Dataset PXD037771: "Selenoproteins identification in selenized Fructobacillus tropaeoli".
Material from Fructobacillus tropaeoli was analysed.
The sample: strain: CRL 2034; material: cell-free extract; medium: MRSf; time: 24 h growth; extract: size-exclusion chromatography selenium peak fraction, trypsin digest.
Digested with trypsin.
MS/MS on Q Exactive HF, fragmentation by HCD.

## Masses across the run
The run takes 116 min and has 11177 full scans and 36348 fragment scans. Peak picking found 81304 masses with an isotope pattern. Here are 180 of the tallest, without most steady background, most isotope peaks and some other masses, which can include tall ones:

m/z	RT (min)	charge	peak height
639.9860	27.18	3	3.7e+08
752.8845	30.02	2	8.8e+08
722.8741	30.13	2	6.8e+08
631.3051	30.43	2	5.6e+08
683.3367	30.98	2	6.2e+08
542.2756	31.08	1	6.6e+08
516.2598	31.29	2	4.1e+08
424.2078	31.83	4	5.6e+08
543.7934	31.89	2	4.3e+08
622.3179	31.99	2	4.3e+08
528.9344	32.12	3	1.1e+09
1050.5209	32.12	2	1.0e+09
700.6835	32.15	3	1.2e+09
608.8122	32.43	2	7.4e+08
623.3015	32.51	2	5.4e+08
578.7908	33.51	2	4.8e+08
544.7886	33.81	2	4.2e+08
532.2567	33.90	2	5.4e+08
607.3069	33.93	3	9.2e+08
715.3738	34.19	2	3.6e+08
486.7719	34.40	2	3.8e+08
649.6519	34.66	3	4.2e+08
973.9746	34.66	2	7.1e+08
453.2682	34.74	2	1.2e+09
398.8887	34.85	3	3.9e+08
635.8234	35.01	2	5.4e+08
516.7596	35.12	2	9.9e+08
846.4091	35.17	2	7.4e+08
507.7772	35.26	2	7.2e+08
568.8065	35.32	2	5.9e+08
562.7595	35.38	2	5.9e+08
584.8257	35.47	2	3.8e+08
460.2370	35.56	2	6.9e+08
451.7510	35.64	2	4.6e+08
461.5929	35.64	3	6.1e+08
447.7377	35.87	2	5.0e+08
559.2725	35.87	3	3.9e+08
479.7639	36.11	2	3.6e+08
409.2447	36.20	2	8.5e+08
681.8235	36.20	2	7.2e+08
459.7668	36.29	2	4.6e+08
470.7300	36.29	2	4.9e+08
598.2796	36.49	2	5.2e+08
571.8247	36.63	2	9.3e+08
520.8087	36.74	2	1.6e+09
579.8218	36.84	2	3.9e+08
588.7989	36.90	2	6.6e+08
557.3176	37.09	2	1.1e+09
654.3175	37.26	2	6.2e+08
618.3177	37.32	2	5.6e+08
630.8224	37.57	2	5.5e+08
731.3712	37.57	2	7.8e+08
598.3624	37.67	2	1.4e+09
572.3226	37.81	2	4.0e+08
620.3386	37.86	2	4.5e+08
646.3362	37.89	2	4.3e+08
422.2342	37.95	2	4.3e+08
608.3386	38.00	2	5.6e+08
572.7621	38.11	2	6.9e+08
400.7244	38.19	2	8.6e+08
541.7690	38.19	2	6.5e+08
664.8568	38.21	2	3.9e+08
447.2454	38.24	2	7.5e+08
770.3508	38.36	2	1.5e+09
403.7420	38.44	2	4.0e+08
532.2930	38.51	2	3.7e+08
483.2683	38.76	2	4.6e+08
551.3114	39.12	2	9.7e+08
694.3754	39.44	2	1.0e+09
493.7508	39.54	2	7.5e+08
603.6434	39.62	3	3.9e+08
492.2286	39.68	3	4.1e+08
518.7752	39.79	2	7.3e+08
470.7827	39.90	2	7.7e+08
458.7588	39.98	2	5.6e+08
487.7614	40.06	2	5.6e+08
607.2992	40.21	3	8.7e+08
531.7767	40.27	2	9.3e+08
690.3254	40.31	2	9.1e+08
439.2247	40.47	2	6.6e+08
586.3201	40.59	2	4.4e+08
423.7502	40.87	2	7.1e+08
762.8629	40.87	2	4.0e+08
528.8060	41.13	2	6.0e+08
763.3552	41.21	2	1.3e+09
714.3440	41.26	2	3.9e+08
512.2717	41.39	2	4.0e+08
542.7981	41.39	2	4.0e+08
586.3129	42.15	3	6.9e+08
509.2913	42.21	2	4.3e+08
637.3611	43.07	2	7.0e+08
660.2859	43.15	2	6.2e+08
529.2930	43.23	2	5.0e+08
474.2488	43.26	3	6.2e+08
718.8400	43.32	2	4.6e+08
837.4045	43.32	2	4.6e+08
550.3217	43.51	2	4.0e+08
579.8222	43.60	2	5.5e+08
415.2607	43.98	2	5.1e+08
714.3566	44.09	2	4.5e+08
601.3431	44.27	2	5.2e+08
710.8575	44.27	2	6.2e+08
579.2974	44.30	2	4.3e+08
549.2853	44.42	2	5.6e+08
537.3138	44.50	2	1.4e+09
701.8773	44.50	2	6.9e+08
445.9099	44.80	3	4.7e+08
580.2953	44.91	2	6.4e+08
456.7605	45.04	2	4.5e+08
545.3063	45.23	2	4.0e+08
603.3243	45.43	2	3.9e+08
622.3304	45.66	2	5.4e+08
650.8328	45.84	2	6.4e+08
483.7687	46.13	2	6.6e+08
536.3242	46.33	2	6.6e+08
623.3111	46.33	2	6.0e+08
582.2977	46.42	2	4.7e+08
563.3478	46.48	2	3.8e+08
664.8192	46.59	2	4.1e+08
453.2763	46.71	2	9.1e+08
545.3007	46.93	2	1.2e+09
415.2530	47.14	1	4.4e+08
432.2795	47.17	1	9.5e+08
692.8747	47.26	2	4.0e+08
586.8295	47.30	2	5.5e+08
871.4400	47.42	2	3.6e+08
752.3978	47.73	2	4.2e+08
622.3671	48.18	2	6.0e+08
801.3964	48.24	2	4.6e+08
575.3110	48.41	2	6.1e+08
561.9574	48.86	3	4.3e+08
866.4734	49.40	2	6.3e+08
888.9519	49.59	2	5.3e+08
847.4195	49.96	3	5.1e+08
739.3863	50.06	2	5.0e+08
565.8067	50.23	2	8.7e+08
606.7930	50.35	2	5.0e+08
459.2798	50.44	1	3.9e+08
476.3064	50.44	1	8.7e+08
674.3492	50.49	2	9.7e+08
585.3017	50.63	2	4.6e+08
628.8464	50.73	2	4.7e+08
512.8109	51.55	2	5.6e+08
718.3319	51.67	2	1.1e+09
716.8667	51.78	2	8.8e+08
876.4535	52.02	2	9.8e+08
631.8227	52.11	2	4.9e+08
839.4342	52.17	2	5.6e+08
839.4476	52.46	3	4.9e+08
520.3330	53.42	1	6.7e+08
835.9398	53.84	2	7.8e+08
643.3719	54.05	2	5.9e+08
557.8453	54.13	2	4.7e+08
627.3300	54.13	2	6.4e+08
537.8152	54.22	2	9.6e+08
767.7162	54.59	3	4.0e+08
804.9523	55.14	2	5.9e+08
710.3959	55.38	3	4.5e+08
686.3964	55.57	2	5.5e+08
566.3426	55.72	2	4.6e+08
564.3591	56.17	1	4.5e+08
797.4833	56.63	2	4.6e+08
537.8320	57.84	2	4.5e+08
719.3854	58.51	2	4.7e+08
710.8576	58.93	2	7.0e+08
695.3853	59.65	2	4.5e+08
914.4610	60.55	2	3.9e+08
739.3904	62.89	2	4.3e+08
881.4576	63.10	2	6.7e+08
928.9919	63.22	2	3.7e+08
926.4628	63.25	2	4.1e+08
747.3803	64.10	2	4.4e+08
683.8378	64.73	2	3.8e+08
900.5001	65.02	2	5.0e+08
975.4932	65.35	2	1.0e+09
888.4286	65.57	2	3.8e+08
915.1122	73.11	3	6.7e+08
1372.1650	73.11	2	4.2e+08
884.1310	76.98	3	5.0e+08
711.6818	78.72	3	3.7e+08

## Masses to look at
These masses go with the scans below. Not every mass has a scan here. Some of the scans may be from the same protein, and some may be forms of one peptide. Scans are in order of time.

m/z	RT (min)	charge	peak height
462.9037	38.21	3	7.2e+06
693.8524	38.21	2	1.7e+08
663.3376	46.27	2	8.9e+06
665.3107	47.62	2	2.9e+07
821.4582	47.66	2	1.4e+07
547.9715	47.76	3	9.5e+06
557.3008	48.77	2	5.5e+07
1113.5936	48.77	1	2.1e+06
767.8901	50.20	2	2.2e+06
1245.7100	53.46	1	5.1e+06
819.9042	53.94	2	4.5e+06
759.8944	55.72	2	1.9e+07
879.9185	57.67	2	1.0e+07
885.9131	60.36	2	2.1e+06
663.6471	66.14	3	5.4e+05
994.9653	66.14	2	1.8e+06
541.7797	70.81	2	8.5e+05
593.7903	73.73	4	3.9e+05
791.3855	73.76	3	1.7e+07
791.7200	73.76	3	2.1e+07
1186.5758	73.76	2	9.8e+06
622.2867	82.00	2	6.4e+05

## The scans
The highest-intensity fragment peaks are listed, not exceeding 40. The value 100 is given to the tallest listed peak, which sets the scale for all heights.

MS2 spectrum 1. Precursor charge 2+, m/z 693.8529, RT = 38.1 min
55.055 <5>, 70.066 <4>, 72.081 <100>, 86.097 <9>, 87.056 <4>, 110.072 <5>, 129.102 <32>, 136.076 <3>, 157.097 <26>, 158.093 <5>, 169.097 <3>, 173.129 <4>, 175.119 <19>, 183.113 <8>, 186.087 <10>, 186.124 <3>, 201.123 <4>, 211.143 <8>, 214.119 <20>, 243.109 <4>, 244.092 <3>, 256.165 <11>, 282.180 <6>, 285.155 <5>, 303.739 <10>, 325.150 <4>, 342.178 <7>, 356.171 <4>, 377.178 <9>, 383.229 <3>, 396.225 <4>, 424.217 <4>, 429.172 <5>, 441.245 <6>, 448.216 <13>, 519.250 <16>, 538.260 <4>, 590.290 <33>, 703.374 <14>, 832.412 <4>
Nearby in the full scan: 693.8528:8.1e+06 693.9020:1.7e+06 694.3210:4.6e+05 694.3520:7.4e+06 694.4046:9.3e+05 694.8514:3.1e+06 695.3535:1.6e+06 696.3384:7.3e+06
Fragment ions: 72.081: imm V, 86.097: imm L/I, 87.056: imm N, 129.102: a2, 157.097: b2, 158.093: y1-NH3, 175.119: y1, 186.087: NA internal, 186.124: VN-CO internal, 214.119: VN internal, 244.092: NE internal, 256.165: b3, 285.155: VNA internal, 377.178: y3, 424.217: b5-NH3, 429.172: NANE internal, 441.245: b5, 448.216: y4, 519.250: y5, 538.260: b6-NH3, 590.290: y6, 703.374: y7, 832.412: y8
Putative peptide: GVVNANEIAAASN[Deamidated]R
How sure: 98%

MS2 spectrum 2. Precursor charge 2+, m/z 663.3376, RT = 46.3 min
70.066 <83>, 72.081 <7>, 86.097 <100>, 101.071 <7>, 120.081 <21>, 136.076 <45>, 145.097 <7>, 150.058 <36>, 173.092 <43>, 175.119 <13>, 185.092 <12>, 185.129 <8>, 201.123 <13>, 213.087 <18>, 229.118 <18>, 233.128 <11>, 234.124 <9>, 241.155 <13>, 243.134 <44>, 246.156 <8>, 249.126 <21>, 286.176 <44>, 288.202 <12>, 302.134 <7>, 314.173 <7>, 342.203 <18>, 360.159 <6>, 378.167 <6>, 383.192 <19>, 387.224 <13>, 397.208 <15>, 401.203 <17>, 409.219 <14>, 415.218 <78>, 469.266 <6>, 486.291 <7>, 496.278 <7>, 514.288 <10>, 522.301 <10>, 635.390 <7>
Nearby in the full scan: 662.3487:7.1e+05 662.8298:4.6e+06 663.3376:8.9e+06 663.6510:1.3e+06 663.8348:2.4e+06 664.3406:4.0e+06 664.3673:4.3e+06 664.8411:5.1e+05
Fragment ions: 70.066: imm P, 86.097: imm L/I, 101.071: imm Q, 136.076: imm Y, 175.119: y1, 233.128: a2, 246.156: y2, 409.219: y3, 522.301: y4, 635.390: y5
Putative peptide: YPDGQELLYAR with an M+1 precursor
How sure: 50%
Alternatives: another sequence or form [50%]

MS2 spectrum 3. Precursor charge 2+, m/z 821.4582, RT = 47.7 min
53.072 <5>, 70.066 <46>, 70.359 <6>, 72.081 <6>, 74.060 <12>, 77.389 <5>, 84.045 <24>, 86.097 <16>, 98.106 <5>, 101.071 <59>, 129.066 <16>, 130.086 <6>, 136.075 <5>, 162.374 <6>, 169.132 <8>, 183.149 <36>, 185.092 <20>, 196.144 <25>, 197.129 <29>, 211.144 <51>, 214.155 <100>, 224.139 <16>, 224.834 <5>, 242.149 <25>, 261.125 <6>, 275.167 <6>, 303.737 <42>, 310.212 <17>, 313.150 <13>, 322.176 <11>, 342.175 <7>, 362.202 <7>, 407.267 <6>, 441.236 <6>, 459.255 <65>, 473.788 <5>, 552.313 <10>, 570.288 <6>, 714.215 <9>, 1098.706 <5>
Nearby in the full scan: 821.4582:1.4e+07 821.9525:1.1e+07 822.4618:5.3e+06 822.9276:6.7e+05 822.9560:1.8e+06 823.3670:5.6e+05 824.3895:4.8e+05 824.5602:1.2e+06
Fragment ions: 70.066: imm P, 72.081: imm V, 84.045: imm Q-NH3, 86.097: imm L/I, 101.071: a1, 130.086: y1-NH3, 136.075: imm Y, 183.149: IP-CO internal, 185.092: PS internal, 211.144: IP internal, 214.155: a2, 224.139: b2-H2O, 242.149: b2, 275.167: y2, 310.212: PLV internal, 313.150: QPS internal, 322.176: b3-NH3, 342.175: VNQ internal, 362.202: y3, 459.255: y4, 552.313: PLVNQ internal, 570.288: y5-NH3
Putative peptide: QIPLVNQVYQPSQK
How sure: 90%

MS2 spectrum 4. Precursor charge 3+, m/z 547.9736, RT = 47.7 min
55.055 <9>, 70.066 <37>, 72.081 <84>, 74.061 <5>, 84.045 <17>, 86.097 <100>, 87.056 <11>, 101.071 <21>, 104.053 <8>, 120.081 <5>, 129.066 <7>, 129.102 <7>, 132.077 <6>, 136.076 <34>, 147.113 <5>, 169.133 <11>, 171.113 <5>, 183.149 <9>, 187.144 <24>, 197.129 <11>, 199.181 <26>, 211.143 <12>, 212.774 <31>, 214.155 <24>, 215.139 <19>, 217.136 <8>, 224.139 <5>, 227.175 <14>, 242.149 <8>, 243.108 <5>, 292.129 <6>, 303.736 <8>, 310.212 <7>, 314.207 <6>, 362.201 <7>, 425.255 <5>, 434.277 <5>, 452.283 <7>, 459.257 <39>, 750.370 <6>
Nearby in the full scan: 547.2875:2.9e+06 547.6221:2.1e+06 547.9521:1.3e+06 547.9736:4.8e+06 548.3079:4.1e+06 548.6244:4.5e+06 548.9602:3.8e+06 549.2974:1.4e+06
Same neutral mass as scan 3, in a different charge state and at about the same time. Shared peaks include that scan's b2, y3 and y4.
Fragment ions: 70.066: imm P, 72.081: imm V, 74.061: y1 2+, 84.045: imm Q-NH3, 86.097: imm L/I, 87.056: imm N, 101.071: a1, 129.102: y1-H2O, 136.076: imm Y, 147.113: y1, 183.149: IP-CO internal, 211.143: IP internal, 214.155: a2, 224.139: b2-H2O, 242.149: b2, 243.108: NQ internal, 292.129: YQ internal, 310.212: PLV internal, 362.201: y3, 434.277: b4-H2O, 452.283: b4, 459.257: y4, 750.370: y6
Putative peptide: QIPLVNQVYQPSQK
How sure: 90%

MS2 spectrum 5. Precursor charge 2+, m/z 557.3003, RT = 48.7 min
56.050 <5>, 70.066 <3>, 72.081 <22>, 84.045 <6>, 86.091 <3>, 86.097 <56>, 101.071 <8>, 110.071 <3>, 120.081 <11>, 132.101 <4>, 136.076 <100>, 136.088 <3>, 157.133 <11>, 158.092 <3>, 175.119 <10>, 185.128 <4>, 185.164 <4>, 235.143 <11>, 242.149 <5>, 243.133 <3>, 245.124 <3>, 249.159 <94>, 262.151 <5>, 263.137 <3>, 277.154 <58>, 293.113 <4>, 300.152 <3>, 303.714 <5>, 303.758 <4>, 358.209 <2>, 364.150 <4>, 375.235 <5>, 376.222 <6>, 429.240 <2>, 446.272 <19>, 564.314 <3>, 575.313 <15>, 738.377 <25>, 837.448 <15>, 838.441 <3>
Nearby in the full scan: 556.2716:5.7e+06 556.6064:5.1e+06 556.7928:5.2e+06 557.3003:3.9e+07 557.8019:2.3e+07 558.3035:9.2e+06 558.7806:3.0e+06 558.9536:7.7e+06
Fragment ions: 72.081: imm V, 84.045: imm E-H2O, 86.097: imm L/I, 136.076: imm Y, 157.133: AL-CO internal, 158.092: y1-NH3, 175.119: y1, 185.128: AL internal, 235.143: VY-CO internal, 245.124: y2-NH3, 249.159: a2, 262.151: y2, 263.137: VY internal, 277.154: b2, 293.113: YE internal, 358.209: b3-H2O, 364.150: YEA internal, 375.235: y3, 376.222: b3, 429.240: y4-NH3, 446.272: y4, 575.313: y5, 738.377: y6, 837.448: y7
Putative peptide: YLVYEALSR
How sure: 99%

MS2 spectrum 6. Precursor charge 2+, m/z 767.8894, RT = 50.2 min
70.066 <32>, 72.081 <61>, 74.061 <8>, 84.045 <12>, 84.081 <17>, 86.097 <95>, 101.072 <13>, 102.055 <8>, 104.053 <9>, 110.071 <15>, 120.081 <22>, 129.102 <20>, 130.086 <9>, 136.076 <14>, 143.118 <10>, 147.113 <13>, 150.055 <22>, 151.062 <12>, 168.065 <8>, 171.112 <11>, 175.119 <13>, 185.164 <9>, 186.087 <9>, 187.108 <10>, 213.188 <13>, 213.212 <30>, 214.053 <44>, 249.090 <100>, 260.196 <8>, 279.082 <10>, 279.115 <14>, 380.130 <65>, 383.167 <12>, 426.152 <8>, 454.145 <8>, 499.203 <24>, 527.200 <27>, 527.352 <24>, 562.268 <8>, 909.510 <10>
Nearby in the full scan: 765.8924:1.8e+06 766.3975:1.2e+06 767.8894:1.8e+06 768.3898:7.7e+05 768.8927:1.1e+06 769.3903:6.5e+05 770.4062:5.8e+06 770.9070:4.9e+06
Fragment ions: 70.066: imm P, 72.081: imm V, 74.061: a1, 84.081: imm K-NH3, 86.097: imm L/I, 104.053: imm M, 120.081: imm F, 129.102: y1-H2O, 130.086: y1-NH3, 143.118: GL-CO internal, 147.113: y1, 171.112: GL internal, 249.090: b2, 260.196: y2, 279.082: M[Oxidation]M internal, 279.115: MF internal, 380.130: b3, 383.167: PGNN internal, 426.152: M[Oxidation]MF internal, 499.203: a4, 527.200: b4, 527.352: y5, 562.268: b5-CH4SO, 909.510: y9
Putative peptide: TM[Oxidation]MFVPGNNPGLIK
How sure: 95%

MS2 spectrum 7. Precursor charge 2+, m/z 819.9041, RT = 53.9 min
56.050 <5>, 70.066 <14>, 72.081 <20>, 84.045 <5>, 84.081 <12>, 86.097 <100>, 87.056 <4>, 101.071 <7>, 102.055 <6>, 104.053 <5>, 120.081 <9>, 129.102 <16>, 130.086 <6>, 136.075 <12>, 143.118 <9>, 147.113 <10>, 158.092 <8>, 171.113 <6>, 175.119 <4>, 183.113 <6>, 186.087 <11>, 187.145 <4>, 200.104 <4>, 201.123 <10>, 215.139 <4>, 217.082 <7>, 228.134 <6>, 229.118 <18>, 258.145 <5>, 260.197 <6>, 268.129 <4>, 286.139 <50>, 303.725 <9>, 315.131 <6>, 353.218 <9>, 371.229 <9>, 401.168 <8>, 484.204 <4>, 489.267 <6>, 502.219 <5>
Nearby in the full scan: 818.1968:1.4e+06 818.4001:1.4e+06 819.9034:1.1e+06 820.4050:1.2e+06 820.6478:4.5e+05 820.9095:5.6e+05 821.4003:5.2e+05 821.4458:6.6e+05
Fragment ions: 70.066: imm P, 84.045: imm Q-NH3, 84.081: imm K-NH3, 86.097: imm L/I, 87.056: imm N, 101.071: imm Q, 120.081: imm F, 129.102: y1-H2O, 130.086: y1-NH3, 136.075: imm Y, 143.118: GL-CO internal, 147.113: y1, 171.113: GL internal, 201.123: a2, 217.082: DT internal, 229.118: b2, 258.145: a3, 260.197: y2, 268.129: b3-H2O, 286.139: b3, 401.168: N[Deamidated]GLD internal, 489.267: y4
Putative peptide: IN[Deamidated]GLDTPFYQNDIK
How sure: 60%
Alternatives: another sequence or form [40%]

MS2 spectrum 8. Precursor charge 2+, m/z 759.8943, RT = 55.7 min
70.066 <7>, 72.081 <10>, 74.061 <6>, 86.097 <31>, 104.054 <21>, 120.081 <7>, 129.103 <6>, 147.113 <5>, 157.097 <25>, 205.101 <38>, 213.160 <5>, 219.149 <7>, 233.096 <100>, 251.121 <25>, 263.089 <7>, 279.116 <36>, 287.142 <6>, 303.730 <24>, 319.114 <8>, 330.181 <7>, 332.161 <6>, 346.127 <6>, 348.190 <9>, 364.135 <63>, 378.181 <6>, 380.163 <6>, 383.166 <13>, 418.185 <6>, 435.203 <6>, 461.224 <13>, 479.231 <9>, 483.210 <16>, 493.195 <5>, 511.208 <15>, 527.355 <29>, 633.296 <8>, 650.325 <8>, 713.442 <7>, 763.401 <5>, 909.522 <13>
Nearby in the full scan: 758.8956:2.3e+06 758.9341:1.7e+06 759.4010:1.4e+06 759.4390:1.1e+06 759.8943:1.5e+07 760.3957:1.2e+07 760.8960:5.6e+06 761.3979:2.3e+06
Against scan 6, the neutral mass is about 15.99 Da lighter. Recurring here: scan 6's y1, y5 and y9. Shifted by that mass: that scan's b2 to 233.096, b3 to 364.135, b4 to 511.208.
Fragment ions: 70.066: imm P, 72.081: imm V, 74.061: a1, 86.097: imm L/I, 104.054: imm M, 120.081: imm F, 129.103: y1-H2O, 147.113: y1, 205.101: a2, 233.096: b2, 251.121: MF-CO internal, 263.089: MM internal, 279.116: MF internal, 346.127: b3-H2O, 364.135: b3, 383.166: PGNN internal, 483.210: a4, 493.195: b4-H2O, 511.208: b4, 527.355: y5, 909.522: y9
Putative peptide: TMMFVPGNNPGLIK
How sure: 90%

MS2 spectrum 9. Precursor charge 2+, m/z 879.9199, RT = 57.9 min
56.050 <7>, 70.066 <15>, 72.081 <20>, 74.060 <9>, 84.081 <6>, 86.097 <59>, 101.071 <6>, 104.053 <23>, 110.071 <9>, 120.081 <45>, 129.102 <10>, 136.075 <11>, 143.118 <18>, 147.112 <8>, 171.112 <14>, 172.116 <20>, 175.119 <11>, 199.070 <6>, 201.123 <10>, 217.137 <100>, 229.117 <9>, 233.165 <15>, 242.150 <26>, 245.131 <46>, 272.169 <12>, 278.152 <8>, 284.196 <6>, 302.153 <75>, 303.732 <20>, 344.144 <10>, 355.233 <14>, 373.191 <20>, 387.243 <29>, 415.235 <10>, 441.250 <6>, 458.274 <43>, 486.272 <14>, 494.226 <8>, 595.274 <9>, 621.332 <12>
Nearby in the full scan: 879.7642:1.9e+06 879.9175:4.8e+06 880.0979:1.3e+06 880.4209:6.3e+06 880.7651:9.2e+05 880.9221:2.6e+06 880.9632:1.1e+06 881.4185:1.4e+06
Fragment ions: 74.060: imm T, 84.081: imm K-NH3, 86.097: imm L/I, 104.053: imm M, 129.102: y1-H2O, 136.075: imm Y, 143.118: IG-CO internal, 147.112: y1, 171.112: IG internal, 201.123: LS internal, 217.137: a2, 242.150: GIA internal, 245.131: b2, 278.152: y2, 284.196: IGI internal, 302.153: b3, 355.233: IGIA internal, 387.243: a4, 415.235: b4, 486.272: b5, 494.226: y4, 595.274: y5
Putative peptide: MIGIALSAEDYTTDMK
How sure: 99%

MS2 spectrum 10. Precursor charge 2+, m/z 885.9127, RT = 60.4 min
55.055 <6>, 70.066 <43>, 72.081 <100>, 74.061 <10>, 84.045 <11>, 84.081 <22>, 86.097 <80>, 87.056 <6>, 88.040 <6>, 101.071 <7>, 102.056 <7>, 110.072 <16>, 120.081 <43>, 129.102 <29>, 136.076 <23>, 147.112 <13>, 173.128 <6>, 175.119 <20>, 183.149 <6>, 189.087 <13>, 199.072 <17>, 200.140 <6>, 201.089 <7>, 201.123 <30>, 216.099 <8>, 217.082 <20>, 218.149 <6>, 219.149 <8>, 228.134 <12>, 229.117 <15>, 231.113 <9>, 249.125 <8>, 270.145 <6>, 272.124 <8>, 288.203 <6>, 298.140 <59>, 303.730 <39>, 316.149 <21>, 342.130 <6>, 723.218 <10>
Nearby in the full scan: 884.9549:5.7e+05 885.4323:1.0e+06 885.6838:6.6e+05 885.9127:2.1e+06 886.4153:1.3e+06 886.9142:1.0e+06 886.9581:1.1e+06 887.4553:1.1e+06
Fragment ions: 72.081: imm V, 74.061: imm T, 84.045: imm E-H2O, 86.097: imm L/I, 87.056: imm N, 88.040: a1, 102.056: imm E, 120.081: imm F, 173.128: TV-CO internal, 175.119: y1, 189.087: a2, 199.072: b2-H2O, 200.140: NL-CO internal, 201.123: TV internal, 216.099: TN internal, 217.082: b2, 228.134: NL internal, 229.117: LD internal, 231.113: FT-H2O internal, 249.125: FT internal, 288.203: y2, 298.140: b3-H2O, 316.149: b3
Putative peptide: DTVFTNLDDEEGFIR
How sure: 25%
Alternatives: another sequence or form [75%]

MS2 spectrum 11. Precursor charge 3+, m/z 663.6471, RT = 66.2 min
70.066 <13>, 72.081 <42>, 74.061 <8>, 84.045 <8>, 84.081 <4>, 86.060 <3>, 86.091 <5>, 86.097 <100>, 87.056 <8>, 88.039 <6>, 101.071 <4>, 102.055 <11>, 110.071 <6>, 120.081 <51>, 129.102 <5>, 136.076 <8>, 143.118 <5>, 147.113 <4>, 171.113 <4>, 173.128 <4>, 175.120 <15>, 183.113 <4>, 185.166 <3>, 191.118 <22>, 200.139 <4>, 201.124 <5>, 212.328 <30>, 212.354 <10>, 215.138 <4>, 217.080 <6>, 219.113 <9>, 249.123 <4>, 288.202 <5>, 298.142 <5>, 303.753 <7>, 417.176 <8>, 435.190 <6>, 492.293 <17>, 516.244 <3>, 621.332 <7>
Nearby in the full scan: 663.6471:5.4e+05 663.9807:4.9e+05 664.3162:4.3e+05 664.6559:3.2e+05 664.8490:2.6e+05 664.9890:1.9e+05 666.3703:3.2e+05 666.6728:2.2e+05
Fragment ions: 72.081: imm V, 74.061: imm T, 84.045: imm E-H2O, 86.097: imm L/I, 87.056: imm N, 88.039: imm D, 102.055: imm E, 120.081: imm F, 173.128: TV-CO internal, 175.120: y1, 183.113: TV-H2O internal, 191.118: a2, 201.124: TV internal, 217.080: DT internal, 219.113: b2, 249.123: FT internal, 288.202: y2, 417.176: b4-H2O, 435.190: b4, 492.293: y4, 516.244: b5-H2O, 621.332: y5
Putative peptide: AFDTVFTNLDDEEGFIR
How sure: 85%
Alternatives: another sequence or form [15%]

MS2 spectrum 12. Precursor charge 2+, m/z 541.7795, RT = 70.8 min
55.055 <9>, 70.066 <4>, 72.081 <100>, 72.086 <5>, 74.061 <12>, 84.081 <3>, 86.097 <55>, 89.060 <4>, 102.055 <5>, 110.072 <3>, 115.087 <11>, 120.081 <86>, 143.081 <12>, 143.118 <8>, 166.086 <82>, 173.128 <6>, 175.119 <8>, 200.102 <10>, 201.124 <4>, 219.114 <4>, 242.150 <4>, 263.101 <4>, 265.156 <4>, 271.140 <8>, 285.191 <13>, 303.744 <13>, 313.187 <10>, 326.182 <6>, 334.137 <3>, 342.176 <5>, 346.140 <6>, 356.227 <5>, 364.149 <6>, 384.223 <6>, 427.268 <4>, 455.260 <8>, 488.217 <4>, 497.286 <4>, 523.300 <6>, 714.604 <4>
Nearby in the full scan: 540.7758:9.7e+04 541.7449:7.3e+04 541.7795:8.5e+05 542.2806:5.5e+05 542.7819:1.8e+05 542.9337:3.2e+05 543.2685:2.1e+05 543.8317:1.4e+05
Fragment ions: 72.081: imm V, 74.061: imm T, 86.097: imm L/I, 115.087: a2, 120.081: imm F, 143.081: b2, 166.086: y1, 173.128: TV-CO internal, 200.102: b3, 201.124: TV internal, 219.114: AF internal, 242.150: AGI internal, 263.101: FD internal, 265.156: y2, 285.191: a4, 313.187: b4, 334.137: AFD internal, 346.140: FDT-H2O internal, 356.227: a5, 364.149: FDT internal, 384.223: b5, 427.268: a6, 455.260: b6
Putative peptide: AAGIAAFDTVF
How sure: 99%

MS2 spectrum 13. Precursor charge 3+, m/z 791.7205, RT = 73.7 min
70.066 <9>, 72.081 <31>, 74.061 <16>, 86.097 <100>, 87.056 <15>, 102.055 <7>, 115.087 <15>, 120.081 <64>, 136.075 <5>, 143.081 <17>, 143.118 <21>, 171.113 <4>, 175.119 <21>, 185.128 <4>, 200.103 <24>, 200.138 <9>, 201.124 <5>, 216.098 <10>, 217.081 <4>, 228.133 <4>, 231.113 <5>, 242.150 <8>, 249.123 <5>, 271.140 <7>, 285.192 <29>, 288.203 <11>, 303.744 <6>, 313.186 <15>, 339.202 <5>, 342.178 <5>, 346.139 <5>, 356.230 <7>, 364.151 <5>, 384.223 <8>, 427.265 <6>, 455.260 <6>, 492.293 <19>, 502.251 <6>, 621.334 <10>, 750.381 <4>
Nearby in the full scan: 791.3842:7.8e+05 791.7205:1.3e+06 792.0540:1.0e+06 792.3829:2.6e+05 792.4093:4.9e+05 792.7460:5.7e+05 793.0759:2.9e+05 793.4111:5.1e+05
Fragment ions: 72.081: imm V, 74.061: imm T, 86.097: imm L/I, 87.056: imm N, 102.055: imm E, 115.087: a2, 120.081: imm F, 143.081: b2, 143.118: GI-CO internal, 171.113: GI internal, 175.119: y1, 185.128: IA internal, 200.103: b3, 200.138: NL-CO internal, 201.124: TV internal, 216.098: TN internal, 217.081: DT internal, 228.133: NL internal, 231.113: FT-H2O internal, 242.150: AGI internal, 249.123: FT internal, 285.192: a4, 288.203: y2, 313.186: b4, 346.139: FDT-H2O internal, 356.230: a5, 364.151: FDT internal, 384.223: b5, 427.265: a6, 455.260: b6, 492.293: y4, 621.334: y5, 750.381: y6
Putative peptide: AAGIAAFDTVFTNLDDEEGFIR with an M+1 precursor
How sure: 90%

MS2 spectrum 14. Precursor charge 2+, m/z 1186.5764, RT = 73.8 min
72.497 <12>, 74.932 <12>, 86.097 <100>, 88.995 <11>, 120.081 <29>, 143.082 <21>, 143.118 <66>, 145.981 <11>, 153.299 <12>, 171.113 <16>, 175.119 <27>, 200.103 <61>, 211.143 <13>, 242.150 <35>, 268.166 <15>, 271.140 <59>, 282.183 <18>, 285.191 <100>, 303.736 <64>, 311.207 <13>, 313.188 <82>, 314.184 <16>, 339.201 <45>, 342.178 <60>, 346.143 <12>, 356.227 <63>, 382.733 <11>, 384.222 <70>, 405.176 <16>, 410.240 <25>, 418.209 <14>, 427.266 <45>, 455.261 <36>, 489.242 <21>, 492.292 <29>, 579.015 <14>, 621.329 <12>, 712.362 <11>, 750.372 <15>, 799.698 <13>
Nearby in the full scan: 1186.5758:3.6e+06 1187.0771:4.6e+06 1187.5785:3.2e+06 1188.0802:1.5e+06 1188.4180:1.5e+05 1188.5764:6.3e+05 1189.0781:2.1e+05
Relative to scan 11, this peptide measures about 383.22 Da heavier. Shared peaks include that scan's y1, y4 and y5.
Fragment ions: 86.097: imm L/I, 120.081: imm F, 143.082: b2, 175.119: y1, 200.103: b3, 242.150: AGI internal, 285.191: a4, 313.188: b4, 356.227: a5, 384.222: b5, 405.176: AAFD internal, 427.266: a6, 455.261: b6, 492.292: y4, 621.329: y5, 750.372: y6
Putative peptide: AAGIAAFDTVFTNLDDEEGFIR
How sure: 90%

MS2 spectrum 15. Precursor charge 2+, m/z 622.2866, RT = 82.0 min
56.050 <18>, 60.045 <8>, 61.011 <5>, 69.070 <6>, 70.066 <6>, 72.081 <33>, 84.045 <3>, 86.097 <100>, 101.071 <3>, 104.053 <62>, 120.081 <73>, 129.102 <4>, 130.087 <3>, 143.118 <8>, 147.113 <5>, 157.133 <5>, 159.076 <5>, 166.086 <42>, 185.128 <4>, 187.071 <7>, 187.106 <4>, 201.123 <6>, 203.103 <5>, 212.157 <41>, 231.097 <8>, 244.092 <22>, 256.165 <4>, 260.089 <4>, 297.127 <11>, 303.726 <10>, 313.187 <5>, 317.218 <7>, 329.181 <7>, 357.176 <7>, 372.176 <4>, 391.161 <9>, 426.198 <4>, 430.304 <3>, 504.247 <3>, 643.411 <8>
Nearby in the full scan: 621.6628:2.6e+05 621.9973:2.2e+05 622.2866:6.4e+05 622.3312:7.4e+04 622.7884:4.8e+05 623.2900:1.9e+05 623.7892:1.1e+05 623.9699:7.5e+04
Fragment ions: 60.045: imm S, 86.097: imm L/I, 104.053: imm M, 120.081: imm F, 159.076: a2, 166.086: y1, 187.071: b2, 201.123: SI internal, 244.092: b3, 297.127: y2, 329.181: a4, 357.176: b4, 391.161: FGAD internal, 504.247: b5
Putative peptide: DAGIFGADSIMF
How sure: 99%

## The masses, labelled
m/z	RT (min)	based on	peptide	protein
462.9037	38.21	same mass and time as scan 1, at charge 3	GVVNANEIAAASN[Deamidated]R	Citrate lyase subunit beta (A0ABN9YPG2)
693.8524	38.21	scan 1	GVVNANEIAAASN[Deamidated]R	Citrate lyase subunit beta (A0ABN9YPG2)
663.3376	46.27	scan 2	YPDGQELLYAR with an M+1 precursor (uncertain)	Citrate lyase subunit beta (A0ABN9YPG2), if the peptide is right
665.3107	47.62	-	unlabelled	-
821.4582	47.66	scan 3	QIPLVNQVYQPSQK	Citrate lyase subunit beta (A0ABN9YPG2)
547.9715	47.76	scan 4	QIPLVNQVYQPSQK	Citrate lyase subunit beta (A0ABN9YPG2)
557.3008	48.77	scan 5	YLVYEALSR	Citrate lyase subunit beta (A0ABN9YPG2)
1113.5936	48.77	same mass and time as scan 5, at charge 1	YLVYEALSR	Citrate lyase subunit beta (A0ABN9YPG2)
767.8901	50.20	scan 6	TM[Oxidation]MFVPGNNPGLIK	Citrate lyase subunit beta (A0ABN9YPG2)
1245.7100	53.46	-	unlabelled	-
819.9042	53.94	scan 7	IN[Deamidated]GLDTPFYQNDIK (uncertain)	Citrate lyase subunit beta (A0ABN9YPG2), if the peptide is right
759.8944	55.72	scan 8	TMMFVPGNNPGLIK	Citrate lyase subunit beta (A0ABN9YPG2)
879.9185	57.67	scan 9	MIGIALSAEDYTTDMK	Citrate lyase subunit beta (A0ABN9YPG2)
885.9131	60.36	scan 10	DTVFTNLDDEEGFIR (only a guess)	Citrate lyase subunit beta (A0ABN9YPG2), if the peptide is right
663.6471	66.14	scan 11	AFDTVFTNLDDEEGFIR	Citrate lyase subunit beta (A0ABN9YPG2)
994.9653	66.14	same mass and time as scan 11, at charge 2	AFDTVFTNLDDEEGFIR	Citrate lyase subunit beta (A0ABN9YPG2)
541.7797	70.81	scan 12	AAGIAAFDTVF	a variant or close relative of Citrate lyase subunit beta (A0ABN9YPG2)
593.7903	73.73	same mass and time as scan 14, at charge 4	AAGIAAFDTVFTNLDDEEGFIR	a variant or close relative of Citrate lyase subunit beta (A0ABN9YPG2)
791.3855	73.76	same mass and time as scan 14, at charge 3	AAGIAAFDTVFTNLDDEEGFIR	a variant or close relative of Citrate lyase subunit beta (A0ABN9YPG2)
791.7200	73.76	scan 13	AAGIAAFDTVFTNLDDEEGFIR with an M+1 precursor	a variant or close relative of Citrate lyase subunit beta (A0ABN9YPG2)
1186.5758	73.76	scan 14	AAGIAAFDTVFTNLDDEEGFIR	a variant or close relative of Citrate lyase subunit beta (A0ABN9YPG2)
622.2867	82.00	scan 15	DAGIFGADSIMF	Citrate lyase subunit beta (A0ABN9YPG2)

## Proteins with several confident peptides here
- Scans 1, 3, 4, 5, 6, 8, 9, 11, 12, 13, 14 and 15: 9 peptides of Citrate lyase subunit beta (R53137_KAKDMLNK_00190, A0ABN9YPG2) or of its close relatives. Scans 2, 7 and 10 may belong here too.